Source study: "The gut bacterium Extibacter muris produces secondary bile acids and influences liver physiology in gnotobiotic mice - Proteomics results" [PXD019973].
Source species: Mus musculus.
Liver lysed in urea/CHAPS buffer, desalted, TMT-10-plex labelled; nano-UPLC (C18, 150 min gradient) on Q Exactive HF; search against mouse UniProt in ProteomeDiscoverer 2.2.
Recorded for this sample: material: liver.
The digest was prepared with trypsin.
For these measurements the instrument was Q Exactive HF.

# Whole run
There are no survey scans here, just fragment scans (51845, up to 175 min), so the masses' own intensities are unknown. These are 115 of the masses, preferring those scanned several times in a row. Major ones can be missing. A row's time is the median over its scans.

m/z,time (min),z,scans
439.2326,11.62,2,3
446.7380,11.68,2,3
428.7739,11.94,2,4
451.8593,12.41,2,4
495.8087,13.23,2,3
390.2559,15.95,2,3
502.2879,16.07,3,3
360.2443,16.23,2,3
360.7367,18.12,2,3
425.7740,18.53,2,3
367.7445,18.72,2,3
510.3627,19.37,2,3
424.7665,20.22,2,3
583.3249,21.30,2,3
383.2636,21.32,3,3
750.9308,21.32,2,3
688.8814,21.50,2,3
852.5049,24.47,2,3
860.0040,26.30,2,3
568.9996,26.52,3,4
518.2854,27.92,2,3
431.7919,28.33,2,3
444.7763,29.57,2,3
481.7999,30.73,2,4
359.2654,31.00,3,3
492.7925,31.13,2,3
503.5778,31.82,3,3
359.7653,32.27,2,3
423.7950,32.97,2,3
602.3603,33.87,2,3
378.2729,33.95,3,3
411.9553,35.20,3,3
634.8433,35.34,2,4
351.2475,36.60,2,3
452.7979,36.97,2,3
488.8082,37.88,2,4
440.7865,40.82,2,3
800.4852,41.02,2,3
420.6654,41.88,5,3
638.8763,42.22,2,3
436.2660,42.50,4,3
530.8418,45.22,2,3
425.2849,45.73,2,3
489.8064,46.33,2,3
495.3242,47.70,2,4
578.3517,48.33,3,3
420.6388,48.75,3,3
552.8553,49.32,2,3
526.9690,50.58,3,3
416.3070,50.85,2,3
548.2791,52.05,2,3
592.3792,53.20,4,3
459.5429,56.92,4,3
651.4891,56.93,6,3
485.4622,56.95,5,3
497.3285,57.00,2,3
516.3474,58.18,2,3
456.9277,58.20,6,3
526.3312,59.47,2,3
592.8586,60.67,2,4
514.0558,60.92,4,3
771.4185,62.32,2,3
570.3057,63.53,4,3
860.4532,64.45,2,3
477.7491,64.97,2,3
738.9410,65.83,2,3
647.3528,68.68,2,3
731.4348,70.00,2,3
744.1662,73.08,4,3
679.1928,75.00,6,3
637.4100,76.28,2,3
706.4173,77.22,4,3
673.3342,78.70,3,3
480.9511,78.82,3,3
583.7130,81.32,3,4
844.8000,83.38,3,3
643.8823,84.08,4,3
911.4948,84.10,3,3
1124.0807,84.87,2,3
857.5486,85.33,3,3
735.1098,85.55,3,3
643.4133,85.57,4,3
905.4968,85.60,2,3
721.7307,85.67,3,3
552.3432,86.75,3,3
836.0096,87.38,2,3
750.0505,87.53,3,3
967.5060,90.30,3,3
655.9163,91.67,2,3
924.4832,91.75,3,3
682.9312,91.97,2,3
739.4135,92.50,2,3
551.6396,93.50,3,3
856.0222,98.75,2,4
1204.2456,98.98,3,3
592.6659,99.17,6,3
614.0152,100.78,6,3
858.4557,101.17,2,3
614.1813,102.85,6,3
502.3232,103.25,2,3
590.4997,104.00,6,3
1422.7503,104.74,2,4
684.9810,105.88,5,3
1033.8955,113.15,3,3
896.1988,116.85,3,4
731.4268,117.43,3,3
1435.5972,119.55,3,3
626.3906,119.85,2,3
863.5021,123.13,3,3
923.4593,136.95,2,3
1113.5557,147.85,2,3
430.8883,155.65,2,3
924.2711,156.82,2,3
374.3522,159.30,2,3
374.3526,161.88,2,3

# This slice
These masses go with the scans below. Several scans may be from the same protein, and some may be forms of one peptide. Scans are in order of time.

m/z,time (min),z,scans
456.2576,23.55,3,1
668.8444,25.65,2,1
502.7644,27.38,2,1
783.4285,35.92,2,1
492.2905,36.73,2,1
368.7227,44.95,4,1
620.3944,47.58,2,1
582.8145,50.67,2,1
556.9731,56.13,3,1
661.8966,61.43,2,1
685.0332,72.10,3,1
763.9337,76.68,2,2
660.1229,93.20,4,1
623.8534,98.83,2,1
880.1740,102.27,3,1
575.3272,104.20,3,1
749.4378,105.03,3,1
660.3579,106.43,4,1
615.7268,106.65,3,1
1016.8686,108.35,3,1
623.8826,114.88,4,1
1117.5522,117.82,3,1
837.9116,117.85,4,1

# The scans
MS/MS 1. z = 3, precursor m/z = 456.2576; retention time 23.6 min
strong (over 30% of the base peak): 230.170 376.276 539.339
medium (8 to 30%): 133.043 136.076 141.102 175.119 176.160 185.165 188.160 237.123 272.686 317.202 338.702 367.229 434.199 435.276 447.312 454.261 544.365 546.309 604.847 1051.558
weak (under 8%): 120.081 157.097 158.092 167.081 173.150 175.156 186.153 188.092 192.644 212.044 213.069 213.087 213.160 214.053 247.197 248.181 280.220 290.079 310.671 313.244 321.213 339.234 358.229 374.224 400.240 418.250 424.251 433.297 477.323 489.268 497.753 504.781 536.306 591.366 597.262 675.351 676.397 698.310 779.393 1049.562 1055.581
ID: (tmt)-STQETNTK(tmt)
Chance of being right: 99%
Next best: none
Protein: Nucleolysin TIAR (Tial1, P70318)
Peak annotations: {"230.170": "intact tag", "376.276": "y1", "546.309": "b3", "317.202": "b1", "418.250": "b2", "477.323": "y2", "400.240": "b2-H2O", "591.366": "y3", "675.351": "b4"}

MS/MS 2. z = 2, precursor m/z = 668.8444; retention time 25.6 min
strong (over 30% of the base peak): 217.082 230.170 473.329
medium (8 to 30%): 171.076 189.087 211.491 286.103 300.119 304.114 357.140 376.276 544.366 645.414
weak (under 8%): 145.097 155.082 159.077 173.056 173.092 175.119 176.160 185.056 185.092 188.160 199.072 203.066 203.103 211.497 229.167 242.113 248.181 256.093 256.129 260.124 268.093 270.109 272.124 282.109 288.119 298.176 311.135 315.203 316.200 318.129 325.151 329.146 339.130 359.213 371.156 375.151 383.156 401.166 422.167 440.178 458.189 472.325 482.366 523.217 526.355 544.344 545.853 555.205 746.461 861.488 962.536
ID: TDSATDTTAPK(tmt)
Chance of being right: 99%
Next best: none
Protein: Fatty acid synthase (Fasn, P19096)
Peak annotations: {"473.329": "y2", "230.170": "intact tag", "217.082": "b2", "376.276": "y1", "286.103": "b3-H2O", "544.366": "y3", "645.414": "y4", "304.114": "b3", "357.140": "b4-H2O", "189.087": "a2", "300.119": "TDT-H2O internal", "159.077": "SA internal", "746.461": "y5", "185.092": "TT-H2O internal", "861.488": "y6", "199.072": "b2-H2O", "318.129": "TDT internal", "155.082": "AT-H2O internal", "375.151": "b4", "962.536": "y7", "242.113": "SAT-H2O internal", "173.092": "AT internal", "185.056": "DS-H2O internal", "260.124": "SAT internal", "145.097": "AT-CO internal", "203.066": "DS internal", "458.189": "b5-H2O", "526.355": "y3-H2O", "270.109": "ATD-H2O internal", "203.103": "TT internal", "288.119": "ATD internal"}

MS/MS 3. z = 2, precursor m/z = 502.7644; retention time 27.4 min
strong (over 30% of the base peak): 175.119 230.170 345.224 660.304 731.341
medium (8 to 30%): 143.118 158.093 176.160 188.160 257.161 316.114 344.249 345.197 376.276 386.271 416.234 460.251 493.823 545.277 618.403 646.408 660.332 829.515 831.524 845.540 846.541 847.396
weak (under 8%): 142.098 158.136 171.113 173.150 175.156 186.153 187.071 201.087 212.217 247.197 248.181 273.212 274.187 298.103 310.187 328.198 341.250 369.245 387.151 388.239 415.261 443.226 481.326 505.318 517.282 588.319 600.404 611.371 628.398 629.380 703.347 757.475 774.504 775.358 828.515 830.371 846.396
ID: (tmt)-DAEDAVR
Chance of being right: 99%
Next best: none
Protein: Serine/arginine-rich splicing factor 7 (Srsf7, Q8BL97)
Peak annotations: {"660.304": "b4", "175.119": "y1", "230.170": "intact tag", "345.224": "y3", "731.341": "b5", "660.332": "y6", "545.277": "b3", "345.197": "b1", "158.093": "y1-NH3", "416.234": "b2", "460.251": "y4", "143.118": "AV-CO internal", "316.114": "AED internal", "257.161": "y2-NH3", "171.113": "AV internal", "517.282": "a3", "328.198": "y3-NH3", "187.071": "DA internal", "388.239": "a2", "703.347": "a5", "274.187": "y2", "387.151": "AEDA internal", "443.226": "y4-NH3", "201.087": "AE internal", "298.103": "AED-H2O internal"}

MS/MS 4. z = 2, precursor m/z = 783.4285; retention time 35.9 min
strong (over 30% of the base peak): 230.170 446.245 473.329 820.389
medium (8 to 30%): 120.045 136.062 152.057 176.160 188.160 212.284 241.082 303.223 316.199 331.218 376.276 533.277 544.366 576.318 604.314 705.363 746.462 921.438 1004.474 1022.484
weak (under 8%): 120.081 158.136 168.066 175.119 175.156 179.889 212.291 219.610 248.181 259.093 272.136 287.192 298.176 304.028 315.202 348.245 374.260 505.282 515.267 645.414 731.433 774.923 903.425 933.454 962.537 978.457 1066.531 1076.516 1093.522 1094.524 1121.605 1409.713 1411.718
Relative to scan 2, the neutral mass is about 229.17 Da heavier. The peaks in common include that scan's y1, y2, y3, y4, y5 and y7. Shifted by that mass: that scan's b2 to 446.245, b3 to 533.277, b4 to 604.314.
ID: (tmt)-TDSATDTTAPK(tmt)
Chance of being right: 99%
Next best: none
Protein: Fatty acid synthase (Fasn, P19096)
Peak annotations: {"230.170": "intact tag", "473.329": "y2", "446.245": "b2", "820.389": "b6", "376.276": "y1", "533.277": "b3", "544.366": "y3", "604.314": "b4", "921.438": "b7", "1004.474": "b8-H2O", "303.223": "a1", "331.218": "b1", "705.363": "b5", "576.318": "a4", "1022.484": "b8", "746.462": "y5", "645.414": "y4", "903.425": "b7-H2O", "962.537": "y7", "1093.522": "b9", "515.267": "b3-H2O", "505.282": "a3"}

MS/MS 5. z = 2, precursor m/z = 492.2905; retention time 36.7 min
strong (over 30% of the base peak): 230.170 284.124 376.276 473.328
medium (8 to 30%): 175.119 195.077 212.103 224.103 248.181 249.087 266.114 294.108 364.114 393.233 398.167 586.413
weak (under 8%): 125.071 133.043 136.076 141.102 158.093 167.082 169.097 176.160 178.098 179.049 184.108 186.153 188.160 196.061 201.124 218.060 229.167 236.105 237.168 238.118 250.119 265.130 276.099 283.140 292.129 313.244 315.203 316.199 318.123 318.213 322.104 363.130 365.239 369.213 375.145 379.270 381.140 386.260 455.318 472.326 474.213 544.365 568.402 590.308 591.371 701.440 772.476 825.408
ID: NPADLPK(tmt)
Chance of being right: 98%
Next best: none
Protein: Elongation factor 2 (Eef2, P58252)
Peak annotations: {"473.328": "y2", "230.170": "intact tag", "376.276": "y1", "284.124": "PAD internal", "195.077": "b2-NH3", "266.114": "b3-NH3", "212.103": "b2", "586.413": "y3", "398.167": "b4", "381.140": "b4-NH3", "141.102": "PA-CO internal", "701.440": "y4", "265.130": "b3-H2O", "169.097": "PA internal", "184.108": "a2", "283.140": "b3", "772.476": "y5", "455.318": "y2-H2O", "568.402": "y3-H2O"}

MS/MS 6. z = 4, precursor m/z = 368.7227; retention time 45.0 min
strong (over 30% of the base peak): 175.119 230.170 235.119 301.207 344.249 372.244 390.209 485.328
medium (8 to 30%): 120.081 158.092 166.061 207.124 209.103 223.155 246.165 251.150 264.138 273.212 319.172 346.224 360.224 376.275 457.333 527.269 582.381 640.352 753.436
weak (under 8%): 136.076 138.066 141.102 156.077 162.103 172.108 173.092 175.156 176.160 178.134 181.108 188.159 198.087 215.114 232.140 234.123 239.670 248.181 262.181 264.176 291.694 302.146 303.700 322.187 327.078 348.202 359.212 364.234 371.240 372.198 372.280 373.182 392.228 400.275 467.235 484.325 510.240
ID: (tmt)-AALPHLLHASGR
Chance of being right: 99%
Next best: none
Protein: Fatty acid synthase (Fasn, P19096)
Peak annotations: {"372.244": "b2", "485.328": "b3", "301.207": "b1", "230.170": "intact tag", "235.119": "PH internal", "390.209": "y4", "344.249": "a2", "175.119": "y1", "251.150": "HL internal", "319.172": "y3", "223.155": "HL-CO internal", "360.224": "b5++", "640.352": "y6", "273.212": "a1", "527.269": "y5", "158.092": "y1-NH3", "753.436": "y7", "209.103": "HA internal", "264.138": "y5++", "207.124": "PH-CO internal", "457.333": "a3", "582.381": "b4", "215.114": "y2-NH3", "322.187": "LHA internal", "232.140": "y2", "302.146": "y3-NH3", "364.234": "HLL internal", "348.202": "LPH internal", "181.108": "HA-CO internal", "372.198": "y4-H2O", "373.182": "y4-NH3", "510.240": "y5-NH3"}

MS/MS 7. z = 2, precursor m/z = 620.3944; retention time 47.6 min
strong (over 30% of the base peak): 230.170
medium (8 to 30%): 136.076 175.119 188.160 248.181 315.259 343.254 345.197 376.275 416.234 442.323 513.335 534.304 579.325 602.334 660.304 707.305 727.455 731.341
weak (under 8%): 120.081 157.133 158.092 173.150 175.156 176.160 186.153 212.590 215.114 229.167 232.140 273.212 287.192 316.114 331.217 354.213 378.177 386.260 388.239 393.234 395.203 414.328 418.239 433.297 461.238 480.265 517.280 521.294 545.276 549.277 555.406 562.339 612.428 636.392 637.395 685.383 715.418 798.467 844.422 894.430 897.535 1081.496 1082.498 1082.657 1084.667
ID: (tmt)-LVIGDHK(tmt)
Chance of being right: 99%
Next best: none
Protein: Small acidic protein (Smap, Q9R0P4)
Peak annotations: {"230.170": "intact tag", "343.254": "b1", "513.335": "y2", "376.275": "y1", "442.323": "b2", "315.259": "a1", "727.455": "b5", "685.383": "y4", "798.467": "y5", "555.406": "b3", "414.328": "a2", "897.535": "y6", "612.428": "b4"}

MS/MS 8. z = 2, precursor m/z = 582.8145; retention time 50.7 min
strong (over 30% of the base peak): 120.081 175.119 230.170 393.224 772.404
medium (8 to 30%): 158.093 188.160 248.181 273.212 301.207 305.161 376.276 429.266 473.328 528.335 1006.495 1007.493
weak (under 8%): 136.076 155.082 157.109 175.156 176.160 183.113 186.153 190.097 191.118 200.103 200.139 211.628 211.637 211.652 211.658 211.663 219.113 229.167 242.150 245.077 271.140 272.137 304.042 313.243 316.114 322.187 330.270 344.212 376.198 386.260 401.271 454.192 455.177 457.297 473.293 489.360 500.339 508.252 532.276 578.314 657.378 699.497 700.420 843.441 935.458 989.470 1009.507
ID: (tmt)-AQVEDAFR
Chance of being right: 99%
Next best: none
Protein: Fatty acid synthase (Fasn, P19096)
Peak annotations: {"230.170": "intact tag", "175.119": "y1", "772.404": "b5", "393.224": "y3", "120.081": "immonium F", "429.266": "b2", "301.207": "b1", "158.093": "y1-NH3", "528.335": "b3", "273.212": "a1", "305.161": "y2-NH3", "657.378": "b4", "843.441": "b6", "500.339": "a3", "191.118": "AF-CO internal", "508.252": "y4", "401.271": "a2", "245.077": "ED internal", "322.187": "y2", "376.198": "y3-NH3", "316.114": "EDA internal", "219.113": "AF internal", "157.109": "y1-H2O"}

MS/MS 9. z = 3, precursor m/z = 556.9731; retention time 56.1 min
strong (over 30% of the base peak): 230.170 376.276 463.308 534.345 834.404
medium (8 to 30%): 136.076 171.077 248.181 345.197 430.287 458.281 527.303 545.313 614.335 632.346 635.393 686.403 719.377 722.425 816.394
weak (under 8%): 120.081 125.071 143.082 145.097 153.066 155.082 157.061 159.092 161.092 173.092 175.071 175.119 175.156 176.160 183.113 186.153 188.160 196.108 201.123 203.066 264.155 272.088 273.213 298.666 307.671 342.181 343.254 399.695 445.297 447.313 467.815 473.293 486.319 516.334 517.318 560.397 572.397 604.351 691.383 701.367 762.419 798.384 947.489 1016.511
ID: (tmt)-DLSSSDLSTASK(tmt)
Chance of being right: 99%
Next best: none
Protein: Pregnancy zone protein (Pzp, Q61838)
Peak annotations: {"834.404": "b6", "463.308": "y2", "230.170": "intact tag", "376.276": "y1", "534.345": "y3", "345.197": "b1", "458.281": "b2", "545.313": "b3", "635.393": "y4", "632.346": "b4", "527.303": "b3-H2O", "614.335": "b4-H2O", "722.425": "y5", "430.287": "a2", "719.377": "b5", "816.394": "b6-H2O", "701.367": "b5-H2O", "201.123": "LS internal", "145.097": "TA-CO internal", "604.351": "a4", "1016.511": "b8-H2O", "691.383": "a5", "445.297": "y2-H2O", "516.334": "y3-H2O", "517.318": "a3", "157.061": "SS-H2O internal", "203.066": "SD internal", "173.092": "TA internal", "947.489": "b7", "183.113": "LS-H2O internal", "175.071": "SS internal", "155.082": "TA-H2O internal"}

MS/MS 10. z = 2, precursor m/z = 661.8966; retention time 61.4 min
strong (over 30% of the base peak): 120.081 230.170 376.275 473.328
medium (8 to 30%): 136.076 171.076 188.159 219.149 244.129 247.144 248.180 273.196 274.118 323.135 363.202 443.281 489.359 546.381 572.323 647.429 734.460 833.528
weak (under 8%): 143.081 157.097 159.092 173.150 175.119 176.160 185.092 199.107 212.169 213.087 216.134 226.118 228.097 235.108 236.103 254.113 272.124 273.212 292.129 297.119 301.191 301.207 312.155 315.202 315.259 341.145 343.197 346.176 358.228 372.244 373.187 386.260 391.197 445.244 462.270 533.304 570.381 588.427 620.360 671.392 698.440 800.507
ID: VFSGVVSTGLK(tmt)
Chance of being right: 99%
Next best: none
Protein: Elongation factor 2 (Eef2, P58252)
Peak annotations: {"230.170": "intact tag", "376.275": "y1", "120.081": "immonium F", "734.460": "y5", "546.381": "y3", "244.129": "SGV internal", "219.149": "a2", "489.359": "y2", "833.528": "y6", "647.429": "y4", "274.118": "FSG-H2O internal", "247.144": "b2", "363.202": "a4", "391.197": "b4", "343.197": "SGVV internal", "226.118": "SGV-H2O internal", "292.129": "FSG internal", "373.187": "b4-H2O"}

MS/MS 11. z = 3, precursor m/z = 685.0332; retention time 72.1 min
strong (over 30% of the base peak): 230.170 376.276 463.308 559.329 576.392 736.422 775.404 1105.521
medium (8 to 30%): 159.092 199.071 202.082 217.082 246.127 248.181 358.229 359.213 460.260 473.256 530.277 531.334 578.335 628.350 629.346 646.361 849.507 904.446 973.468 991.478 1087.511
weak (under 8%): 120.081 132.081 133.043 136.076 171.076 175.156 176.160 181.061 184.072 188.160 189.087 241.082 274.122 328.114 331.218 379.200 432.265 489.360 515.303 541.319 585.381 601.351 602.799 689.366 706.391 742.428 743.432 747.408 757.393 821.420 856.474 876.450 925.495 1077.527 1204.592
ID: (tmt)-ETVSEESNVLC(cam)LSK(tmt)
Chance of being right: 99%
Next best: none
Protein: Elongation factor 2 (Eef2, P58252)
Peak annotations: {"463.308": "y2", "230.170": "intact tag", "376.276": "y1", "775.404": "b5", "559.329": "b3", "736.422": "y4", "576.392": "y3", "1105.521": "b8", "646.361": "b4", "904.446": "b6", "460.260": "b2", "849.507": "y5", "973.468": "b7-H2O", "991.478": "b7", "628.350": "b4-H2O", "246.127": "LC(cam)-CO internal", "359.213": "b1", "199.071": "SE-H2O internal", "202.082": "SN internal", "217.082": "SE internal", "531.334": "a3", "1087.511": "b8-H2O", "747.408": "a5", "274.122": "LC(cam) internal", "1077.527": "a8", "757.393": "b5-H2O", "133.043": "immonium C(cam)", "876.450": "a6", "331.218": "a1", "541.319": "b3-H2O", "1204.592": "b9", "184.072": "SN-H2O internal", "189.087": "SE-CO internal", "432.265": "a2"}

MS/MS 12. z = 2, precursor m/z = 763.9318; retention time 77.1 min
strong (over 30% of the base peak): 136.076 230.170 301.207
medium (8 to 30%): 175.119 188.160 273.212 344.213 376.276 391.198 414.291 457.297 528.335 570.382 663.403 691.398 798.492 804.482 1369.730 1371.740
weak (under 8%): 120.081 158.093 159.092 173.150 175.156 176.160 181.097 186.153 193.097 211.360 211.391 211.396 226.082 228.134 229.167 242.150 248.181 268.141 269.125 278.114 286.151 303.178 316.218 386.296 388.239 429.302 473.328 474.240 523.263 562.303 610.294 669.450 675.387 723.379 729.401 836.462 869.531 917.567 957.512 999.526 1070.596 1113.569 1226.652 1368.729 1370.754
ID: (tmt)-AINYLISGYQR
Chance of being right: 99%
Next best: none
Protein: Pregnancy zone protein (Pzp, Q61838)
Peak annotations: {"230.170": "intact tag", "301.207": "b1", "136.076": "immonium Y", "175.119": "y1", "691.398": "b4", "528.335": "b3", "273.212": "a1", "804.482": "b5", "414.291": "b2", "391.198": "INY internal", "663.403": "a4", "286.151": "y2-NH3", "1113.569": "y9", "158.093": "y1-NH3", "386.296": "a2", "303.178": "y2", "917.567": "b6", "836.462": "y7", "723.379": "y6", "523.263": "y4", "1226.652": "y10", "999.526": "y8", "610.294": "y5"}

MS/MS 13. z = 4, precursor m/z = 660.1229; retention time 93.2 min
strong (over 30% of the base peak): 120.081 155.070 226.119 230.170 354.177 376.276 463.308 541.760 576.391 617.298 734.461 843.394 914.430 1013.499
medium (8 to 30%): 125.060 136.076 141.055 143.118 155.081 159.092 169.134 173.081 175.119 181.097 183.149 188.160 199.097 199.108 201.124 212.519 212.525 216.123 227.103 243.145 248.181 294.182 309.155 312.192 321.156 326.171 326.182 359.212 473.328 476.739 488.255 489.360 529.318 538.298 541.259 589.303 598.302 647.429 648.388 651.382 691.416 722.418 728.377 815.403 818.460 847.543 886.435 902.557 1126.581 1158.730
ID: (tmt)-EEEPEAVLPGAQPTLISAISK(tmt)
Chance of being right: 99%
Next best: none
Protein: Fatty acid synthase (Fasn, P19096)
Peak annotations: {"463.308": "y2", "376.276": "y1", "230.170": "intact tag", "914.430": "b6", "617.298": "b3", "843.394": "b5", "354.177": "PGAQ internal", "576.391": "y3", "226.119": "QP internal", "734.461": "y5", "1013.499": "b7", "155.081": "PG internal", "488.255": "b2", "227.103": "EP internal", "647.429": "y4", "589.303": "a3", "1158.730": "y9", "294.182": "PTL-H2O internal", "312.192": "PTL internal", "359.212": "b1", "886.435": "a6", "181.097": "PT-H2O internal", "847.543": "y6", "1126.581": "b8", "201.124": "IS internal", "199.108": "PT internal"}
Further peaks fit a co-eluting peptide: (tmt)-DQSPASHEIATNLGDFAISLYR, 4+, precursor 659.34. Ions: y1 175.119, y4 538.298, y5 651.382, y6 722.418, b5 728.377, b6 815.403

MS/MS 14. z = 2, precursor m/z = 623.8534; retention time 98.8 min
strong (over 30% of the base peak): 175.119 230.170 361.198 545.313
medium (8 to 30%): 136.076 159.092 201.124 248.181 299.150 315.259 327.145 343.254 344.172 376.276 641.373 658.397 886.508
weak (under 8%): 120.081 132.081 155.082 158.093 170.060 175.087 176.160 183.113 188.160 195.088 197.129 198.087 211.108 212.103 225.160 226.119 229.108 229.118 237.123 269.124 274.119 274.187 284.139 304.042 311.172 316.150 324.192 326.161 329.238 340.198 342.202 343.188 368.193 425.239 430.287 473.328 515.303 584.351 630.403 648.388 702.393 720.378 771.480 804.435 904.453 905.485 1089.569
ID: (tmt)-LSDLLDWR
Chance of being right: 99%
Next best: none
Protein: Glycogen [starch] synthase, liver (Gys2, Q8VCB3)
Peak annotations: {"361.198": "y2", "230.170": "intact tag", "545.313": "b3", "175.119": "y1", "159.092": "immonium W", "658.397": "b4", "315.259": "a1", "344.172": "y2-NH3", "886.508": "b6", "343.254": "b1", "201.124": "DL-CO internal", "158.093": "y1-NH3", "702.393": "y5", "316.150": "SDL internal", "771.480": "b5", "430.287": "b2", "229.118": "DL internal", "904.453": "y7", "630.403": "a4", "343.188": "y5-NH3++", "342.202": "DLL internal"}

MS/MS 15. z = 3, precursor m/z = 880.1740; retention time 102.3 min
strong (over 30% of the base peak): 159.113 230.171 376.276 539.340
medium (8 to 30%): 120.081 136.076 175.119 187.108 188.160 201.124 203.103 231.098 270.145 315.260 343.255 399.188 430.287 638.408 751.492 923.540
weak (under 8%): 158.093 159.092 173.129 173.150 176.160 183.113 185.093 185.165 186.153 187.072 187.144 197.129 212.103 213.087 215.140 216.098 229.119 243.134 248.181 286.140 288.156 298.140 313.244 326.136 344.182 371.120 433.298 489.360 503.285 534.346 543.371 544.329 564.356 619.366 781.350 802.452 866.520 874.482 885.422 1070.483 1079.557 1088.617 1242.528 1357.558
ID: (tmt)-LSISGDYNLK(tmt)TLMSPLGITR at M+1
Chance of being right: 90%
Next best: none
Protein: Alpha-1-antitrypsin 1-2 (Serpina1b, P22599)
Peak annotations: {"230.171": "intact tag", "343.255": "b1", "136.076": "immonium Y", "430.287": "b2", "175.119": "y1", "315.260": "a1", "802.452": "b6", "1088.617": "y10", "874.482": "y8", "1079.557": "b8", "543.371": "b3", "158.093": "y1-NH3"}

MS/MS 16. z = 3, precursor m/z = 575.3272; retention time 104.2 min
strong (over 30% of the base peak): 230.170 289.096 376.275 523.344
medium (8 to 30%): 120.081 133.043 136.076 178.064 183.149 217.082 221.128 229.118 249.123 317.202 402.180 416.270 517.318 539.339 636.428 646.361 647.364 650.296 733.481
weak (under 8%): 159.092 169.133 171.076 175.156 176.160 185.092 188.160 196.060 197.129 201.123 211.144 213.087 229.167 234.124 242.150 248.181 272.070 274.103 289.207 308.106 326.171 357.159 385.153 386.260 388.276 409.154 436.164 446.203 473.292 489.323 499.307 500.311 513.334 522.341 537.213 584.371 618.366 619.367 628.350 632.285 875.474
ID: TFC(cam)QLILDPIFK(tmt)
Chance of being right: 99%
Next best: none
Protein: Elongation factor 2 (Eef2, P58252)
Peak annotations: {"523.344": "y2", "376.275": "y1", "230.170": "intact tag", "120.081": "immonium F", "221.128": "a2", "133.043": "immonium C(cam)", "402.180": "C(cam)QL internal", "636.428": "y3", "733.481": "y4", "249.123": "b2", "650.296": "b5", "436.164": "FC(cam)Q internal", "537.213": "b4", "632.285": "b5-H2O", "409.154": "b3", "326.171": "LDP internal"}

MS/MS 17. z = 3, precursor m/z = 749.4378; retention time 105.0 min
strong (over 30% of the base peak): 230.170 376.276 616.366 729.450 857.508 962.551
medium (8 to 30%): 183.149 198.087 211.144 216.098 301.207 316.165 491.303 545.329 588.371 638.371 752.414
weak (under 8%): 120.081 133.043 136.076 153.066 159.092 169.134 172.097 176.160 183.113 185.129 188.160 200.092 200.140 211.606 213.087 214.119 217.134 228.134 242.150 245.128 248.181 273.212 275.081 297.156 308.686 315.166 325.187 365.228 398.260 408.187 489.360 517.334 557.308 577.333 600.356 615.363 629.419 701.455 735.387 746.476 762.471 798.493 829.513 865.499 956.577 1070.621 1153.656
ID: (tmt)-APFALQVNTLPLNFDK(tmt)
Chance of being right: 99%
Next best: none
Protein: Pregnancy zone protein (Pzp, Q61838)
Peak annotations: {"616.366": "b4", "376.276": "y1", "230.170": "intact tag", "729.450": "b5", "857.508": "b6", "962.551": "y6", "301.207": "b1", "545.329": "b3", "183.149": "LP-CO internal", "752.414": "y4", "491.303": "y2", "638.371": "y3", "198.087": "NT-H2O internal", "588.371": "a4", "216.098": "NT internal", "211.144": "LP internal", "316.165": "PFA internal", "242.150": "LQ internal", "325.187": "PLN internal", "297.156": "VNT-H2O internal", "273.212": "a1", "956.577": "b7", "120.081": "immonium F", "701.455": "a5", "865.499": "y5", "829.513": "a6", "517.334": "a3", "214.119": "VN internal", "735.387": "y4-NH3", "228.134": "QV internal", "245.128": "PF internal", "557.308": "PFALQ internal", "315.166": "VNT internal", "398.260": "b2", "217.134": "PF-CO internal", "1070.621": "b8", "200.140": "QV-CO internal", "1153.656": "b9-H2O", "185.129": "AL internal"}

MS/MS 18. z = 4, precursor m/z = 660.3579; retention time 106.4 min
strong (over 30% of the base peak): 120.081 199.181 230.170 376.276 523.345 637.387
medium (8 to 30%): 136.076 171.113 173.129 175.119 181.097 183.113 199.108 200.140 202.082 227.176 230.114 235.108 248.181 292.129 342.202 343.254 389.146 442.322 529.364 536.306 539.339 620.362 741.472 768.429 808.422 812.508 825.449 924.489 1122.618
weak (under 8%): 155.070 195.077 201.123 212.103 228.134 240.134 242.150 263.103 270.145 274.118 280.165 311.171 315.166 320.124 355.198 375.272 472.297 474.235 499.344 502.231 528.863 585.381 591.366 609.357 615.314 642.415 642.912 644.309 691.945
ID: LLDFGSLSNLQVTQPTVGMNFK(tmt)
Chance of being right: 90%
Next best: none
Protein: Small ribosomal subunit protein eS17 (Rps17, P63276)
Peak annotations: {"376.276": "y1", "230.170": "intact tag", "120.081": "immonium F", "523.345": "y2", "637.387": "y3", "199.181": "a2", "825.449": "y5", "181.097": "PT-H2O internal", "199.108": "PT internal", "230.114": "TQ internal", "183.113": "SL-H2O internal", "342.202": "b3", "227.176": "b2", "171.113": "PT-CO internal", "235.108": "DF-CO internal", "620.362": "y3-NH3", "173.129": "SL-CO internal", "768.429": "y4", "1122.618": "y8", "200.140": "NL-CO internal", "808.422": "y5-NH3", "202.082": "SN internal", "292.129": "FGS internal", "263.103": "DF internal", "201.123": "SL internal", "228.134": "NL internal", "355.198": "PTVG internal", "242.150": "LQ internal", "274.118": "FGS-H2O internal", "315.166": "LSN internal", "615.314": "b6-H2O", "320.124": "DFG internal", "212.103": "TQ-H2O internal"}

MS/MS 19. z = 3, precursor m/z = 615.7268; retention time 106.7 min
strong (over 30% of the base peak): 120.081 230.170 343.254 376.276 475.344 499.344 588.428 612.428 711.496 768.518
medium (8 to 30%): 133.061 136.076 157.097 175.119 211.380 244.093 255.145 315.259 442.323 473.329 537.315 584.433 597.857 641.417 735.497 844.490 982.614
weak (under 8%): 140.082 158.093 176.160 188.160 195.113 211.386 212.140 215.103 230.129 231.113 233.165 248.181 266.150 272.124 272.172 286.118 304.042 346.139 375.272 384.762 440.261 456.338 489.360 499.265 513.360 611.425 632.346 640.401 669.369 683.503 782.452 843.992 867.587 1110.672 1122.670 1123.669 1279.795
ID: (tmt)-IVGLVGVDQFLVK(tmt)
Chance of being right: 99%
Next best: none
Protein: Elongation factor 2 (Eef2, P58252)
Peak annotations: {"612.428": "b4", "376.276": "y1", "475.344": "y2", "768.518": "b6", "230.170": "intact tag", "120.081": "immonium F", "499.344": "b3", "588.428": "y3", "711.496": "b5", "343.254": "b1", "244.093": "DQ internal", "584.433": "a4", "315.259": "a1", "442.323": "b2", "982.614": "b8", "157.097": "VG internal", "735.497": "y4", "272.124": "GVD internal", "683.503": "a5", "867.587": "b7", "215.103": "VD internal", "1110.672": "b9"}

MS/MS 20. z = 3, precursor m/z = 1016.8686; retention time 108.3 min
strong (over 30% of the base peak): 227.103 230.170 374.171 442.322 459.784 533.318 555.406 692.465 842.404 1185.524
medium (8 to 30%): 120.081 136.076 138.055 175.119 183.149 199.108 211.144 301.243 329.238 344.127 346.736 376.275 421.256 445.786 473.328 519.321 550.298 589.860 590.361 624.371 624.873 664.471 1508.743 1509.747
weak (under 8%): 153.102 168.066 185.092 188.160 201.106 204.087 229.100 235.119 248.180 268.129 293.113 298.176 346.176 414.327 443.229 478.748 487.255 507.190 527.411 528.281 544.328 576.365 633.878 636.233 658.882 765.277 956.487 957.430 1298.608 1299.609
ID: (tmt)-VILHPEFLSSTSPLLPMDYEEFVR
Chance of being right: 99%
Next best: none
Protein: Glycogen [starch] synthase, liver (Gys2, Q8VCB3)
Peak annotations: {"555.406": "b3", "692.465": "b4", "442.322": "b2", "459.784": "b6++", "230.170": "intact tag", "227.103": "PE internal", "533.318": "b7++", "842.404": "y6", "1185.524": "y9", "374.171": "PEF internal", "329.238": "b1", "664.471": "a4", "183.149": "PL-CO internal", "346.736": "b4++", "344.127": "PMD internal", "175.119": "y1", "211.144": "PL internal", "199.108": "PE-CO internal", "120.081": "immonium F", "136.076": "immonium Y", "1509.747": "y12 M+1", "590.361": "b8++ M+1", "550.298": "y4", "624.873": "b9-H2O++ M+1", "624.371": "b9-H2O++", "589.860": "b8++", "421.256": "y3", "301.243": "a1", "1508.743": "y12", "957.430": "y7", "185.092": "SP internal", "765.277": "PMDYEE internal", "636.233": "PMDYE internal", "487.255": "PEFL internal", "298.176": "SPL internal", "293.113": "YE internal", "507.190": "PMDY internal", "527.411": "a3", "201.106": "PM-CO internal", "229.100": "PM internal", "1299.609": "y10 M+1", "235.119": "HP internal", "414.327": "a2", "1298.608": "y10"}

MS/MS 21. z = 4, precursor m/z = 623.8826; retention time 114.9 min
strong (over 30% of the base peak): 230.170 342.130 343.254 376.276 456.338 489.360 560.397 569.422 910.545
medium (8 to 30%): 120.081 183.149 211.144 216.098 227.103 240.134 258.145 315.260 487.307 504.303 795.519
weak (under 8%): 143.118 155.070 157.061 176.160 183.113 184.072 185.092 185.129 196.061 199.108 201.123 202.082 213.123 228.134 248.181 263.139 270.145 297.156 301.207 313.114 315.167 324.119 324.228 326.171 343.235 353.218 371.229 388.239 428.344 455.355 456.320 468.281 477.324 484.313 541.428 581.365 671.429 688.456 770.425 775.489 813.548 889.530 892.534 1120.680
ID: (tmt)-LLLPEDPLISGLLNSQALK(tmt)
Chance of being right: 99%
Next best: none
Protein: Fatty acid synthase (Fasn, P19096)
Peak annotations: {"569.422": "b3", "376.276": "y1", "456.338": "b2", "489.360": "y2", "910.545": "b6", "230.170": "intact tag", "560.397": "y3", "343.254": "b1", "342.130": "PED internal", "183.149": "LP-CO internal", "258.145": "ISG internal", "211.144": "LP internal", "315.260": "a1", "795.519": "b5", "227.103": "PE internal", "240.134": "ISG-H2O internal", "216.098": "SQ internal", "541.428": "a3", "775.489": "y5", "671.429": "y4-NH3", "371.229": "LISG internal", "688.456": "y4", "199.108": "PE-CO internal", "228.134": "LN internal", "468.281": "PLISG internal", "324.119": "PED-H2O internal", "202.082": "NS internal", "428.344": "a2", "889.530": "y6", "1120.680": "b8", "581.365": "PLISGL internal", "184.072": "NS-H2O internal", "892.534": "b6-H2O", "297.156": "LNS-H2O internal", "183.113": "IS-H2O internal", "315.167": "LNS internal", "324.228": "LLP internal", "326.171": "DPL internal", "185.129": "AL internal", "201.123": "IS internal"}

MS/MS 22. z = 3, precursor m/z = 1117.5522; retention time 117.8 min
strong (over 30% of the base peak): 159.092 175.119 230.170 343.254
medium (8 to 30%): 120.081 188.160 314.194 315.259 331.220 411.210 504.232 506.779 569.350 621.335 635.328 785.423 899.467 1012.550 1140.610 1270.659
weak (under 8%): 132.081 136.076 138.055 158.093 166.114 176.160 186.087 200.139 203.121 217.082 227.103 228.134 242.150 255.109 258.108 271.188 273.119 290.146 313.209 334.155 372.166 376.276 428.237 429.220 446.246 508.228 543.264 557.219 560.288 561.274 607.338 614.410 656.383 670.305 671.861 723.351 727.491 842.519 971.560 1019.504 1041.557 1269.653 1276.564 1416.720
ID: (tmt)-LPESENLQEFWANLIGGVDMVTDDDRR at M+2
Chance of being right: 95%
Next best: none
Protein: Fatty acid synthase (Fasn, P19096)
Peak annotations: {"230.170": "intact tag", "175.119": "y1", "159.092": "immonium W", "343.254": "b1", "899.467": "b6", "120.081": "immonium F", "315.259": "a1", "331.220": "y2", "785.423": "b5", "1012.550": "b7", "569.350": "b3", "504.232": "y8++", "314.194": "y2-NH3", "1140.610": "b8", "1270.659": "b9 M+1", "258.108": "QE internal", "446.246": "y3", "1269.653": "b9", "656.383": "b4", "186.087": "AN internal", "227.103": "PE internal", "334.155": "FW internal", "217.082": "ES internal", "228.134": "NL internal", "313.209": "y2-H2O", "158.093": "y1-NH3", "429.220": "y3-NH3", "543.264": "y4-H2O", "1416.720": "b10", "166.114": "y2++", "557.219": "PESEN internal", "670.305": "PESENL internal", "428.237": "y3-H2O", "242.150": "LQ internal", "200.139": "NL-CO internal", "561.274": "y4", "372.166": "WAN internal"}

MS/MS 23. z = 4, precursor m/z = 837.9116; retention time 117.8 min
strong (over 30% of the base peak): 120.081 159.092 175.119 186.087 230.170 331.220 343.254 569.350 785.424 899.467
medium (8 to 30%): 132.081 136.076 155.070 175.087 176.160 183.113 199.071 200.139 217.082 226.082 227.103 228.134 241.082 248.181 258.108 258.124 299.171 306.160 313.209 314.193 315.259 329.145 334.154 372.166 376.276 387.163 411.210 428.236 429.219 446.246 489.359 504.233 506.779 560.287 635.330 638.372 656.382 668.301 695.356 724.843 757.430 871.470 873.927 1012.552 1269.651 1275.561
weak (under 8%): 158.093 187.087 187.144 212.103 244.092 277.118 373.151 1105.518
ID: (tmt)-LPESENLQEFWANLIGGVDMVTDDDRR
Chance of being right: 99%
Next best: none
Protein: Fatty acid synthase (Fasn, P19096)
Peak annotations: {"230.170": "intact tag", "899.467": "b6", "343.254": "b1", "159.092": "immonium W", "175.119": "y1", "120.081": "immonium F", "569.350": "b3", "331.220": "y2", "785.424": "b5", "186.087": "AN internal", "656.382": "b4", "200.139": "NL-CO internal", "1012.552": "b7", "315.259": "a1", "228.134": "NL internal", "638.372": "b4-H2O", "258.108": "QE internal", "299.171": "ANL internal", "668.301": "y12++", "873.927": "y16++", "504.233": "y8++", "372.166": "WAN internal", "757.430": "a5", "199.071": "ES-H2O internal", "724.843": "y13++", "306.160": "FW-CO internal", "313.209": "y2-H2O", "258.124": "WA internal", "1269.651": "b9", "217.082": "ES internal", "446.246": "y3", "314.193": "y2-NH3", "226.082": "EN-H2O internal", "429.219": "y3-NH3", "334.154": "FW internal", "387.163": "DDR internal", "227.103": "PE internal", "329.145": "GGVD internal", "428.236": "y3-H2O", "871.470": "a6", "244.092": "EN internal", "158.093": "y1-NH3", "277.118": "EF internal"}

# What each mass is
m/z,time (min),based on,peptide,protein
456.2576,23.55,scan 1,(tmt)-STQETNTK(tmt),Tial1
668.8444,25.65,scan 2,TDSATDTTAPK(tmt),Fasn
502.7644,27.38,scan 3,(tmt)-DAEDAVR,Srsf7
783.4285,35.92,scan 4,(tmt)-TDSATDTTAPK(tmt),Fasn
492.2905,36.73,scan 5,NPADLPK(tmt),Eef2
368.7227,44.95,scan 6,(tmt)-AALPHLLHASGR,Fasn
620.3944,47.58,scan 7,(tmt)-LVIGDHK(tmt),Smap
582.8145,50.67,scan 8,(tmt)-AQVEDAFR,Fasn
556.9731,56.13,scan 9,(tmt)-DLSSSDLSTASK(tmt),Pzp
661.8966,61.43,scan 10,VFSGVVSTGLK(tmt),Eef2
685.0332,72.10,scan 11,(tmt)-ETVSEESNVLC(cam)LSK(tmt),Eef2
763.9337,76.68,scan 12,(tmt)-AINYLISGYQR,Pzp
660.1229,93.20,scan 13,(tmt)-EEEPEAVLPGAQPTLISAISK(tmt),Fasn
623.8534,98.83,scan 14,(tmt)-LSDLLDWR,Gys2
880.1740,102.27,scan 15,(tmt)-LSISGDYNLK(tmt)TLMSPLGITR at M+1,Serpina1b
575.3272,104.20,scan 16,TFC(cam)QLILDPIFK(tmt),Eef2
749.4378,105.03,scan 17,(tmt)-APFALQVNTLPLNFDK(tmt),Pzp
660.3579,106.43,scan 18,LLDFGSLSNLQVTQPTVGMNFK(tmt),Rps17
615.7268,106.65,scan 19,(tmt)-IVGLVGVDQFLVK(tmt),Eef2
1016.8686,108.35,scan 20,(tmt)-VILHPEFLSSTSPLLPMDYEEFVR,Gys2
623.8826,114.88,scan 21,(tmt)-LLLPEDPLISGLLNSQALK(tmt),Fasn
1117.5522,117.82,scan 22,(tmt)-LPESENLQEFWANLIGGVDMVTDDDRR at M+2,Fasn
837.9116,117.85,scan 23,(tmt)-LPESENLQEFWANLIGGVDMVTDDDRR,Fasn

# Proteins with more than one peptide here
- Scans 2, 4, 6, 8, 13, 21, 22 and 23: 6 peptides of Fatty acid synthase (Fasn, P19096). These scans cover residues 13-39, 418-429, 1202-1220, 1827-1834, 1851-1871 and 2188-2198 of its 2504 residues.
- Scans 5, 10, 11, 16 and 19: 5 peptides of Elongation factor 2 (Eef2, P58252). These scans cover residues 288-299, 416-426, 469-481, 513-519 and 581-594 of its 858 residues.
- Scans 9, 12 and 17: 3 peptides of Pregnancy zone protein (Pzp, Q61838). These scans cover residues 1016-1026, 1240-1251 and 1358-1373 of its 1495 residues.
- Scans 14 and 20: 2 peptides of Glycogen [starch] synthase, liver (Gys2, Q8VCB3). These scans cover residues 475-498 and 592-599 of its 704 residues.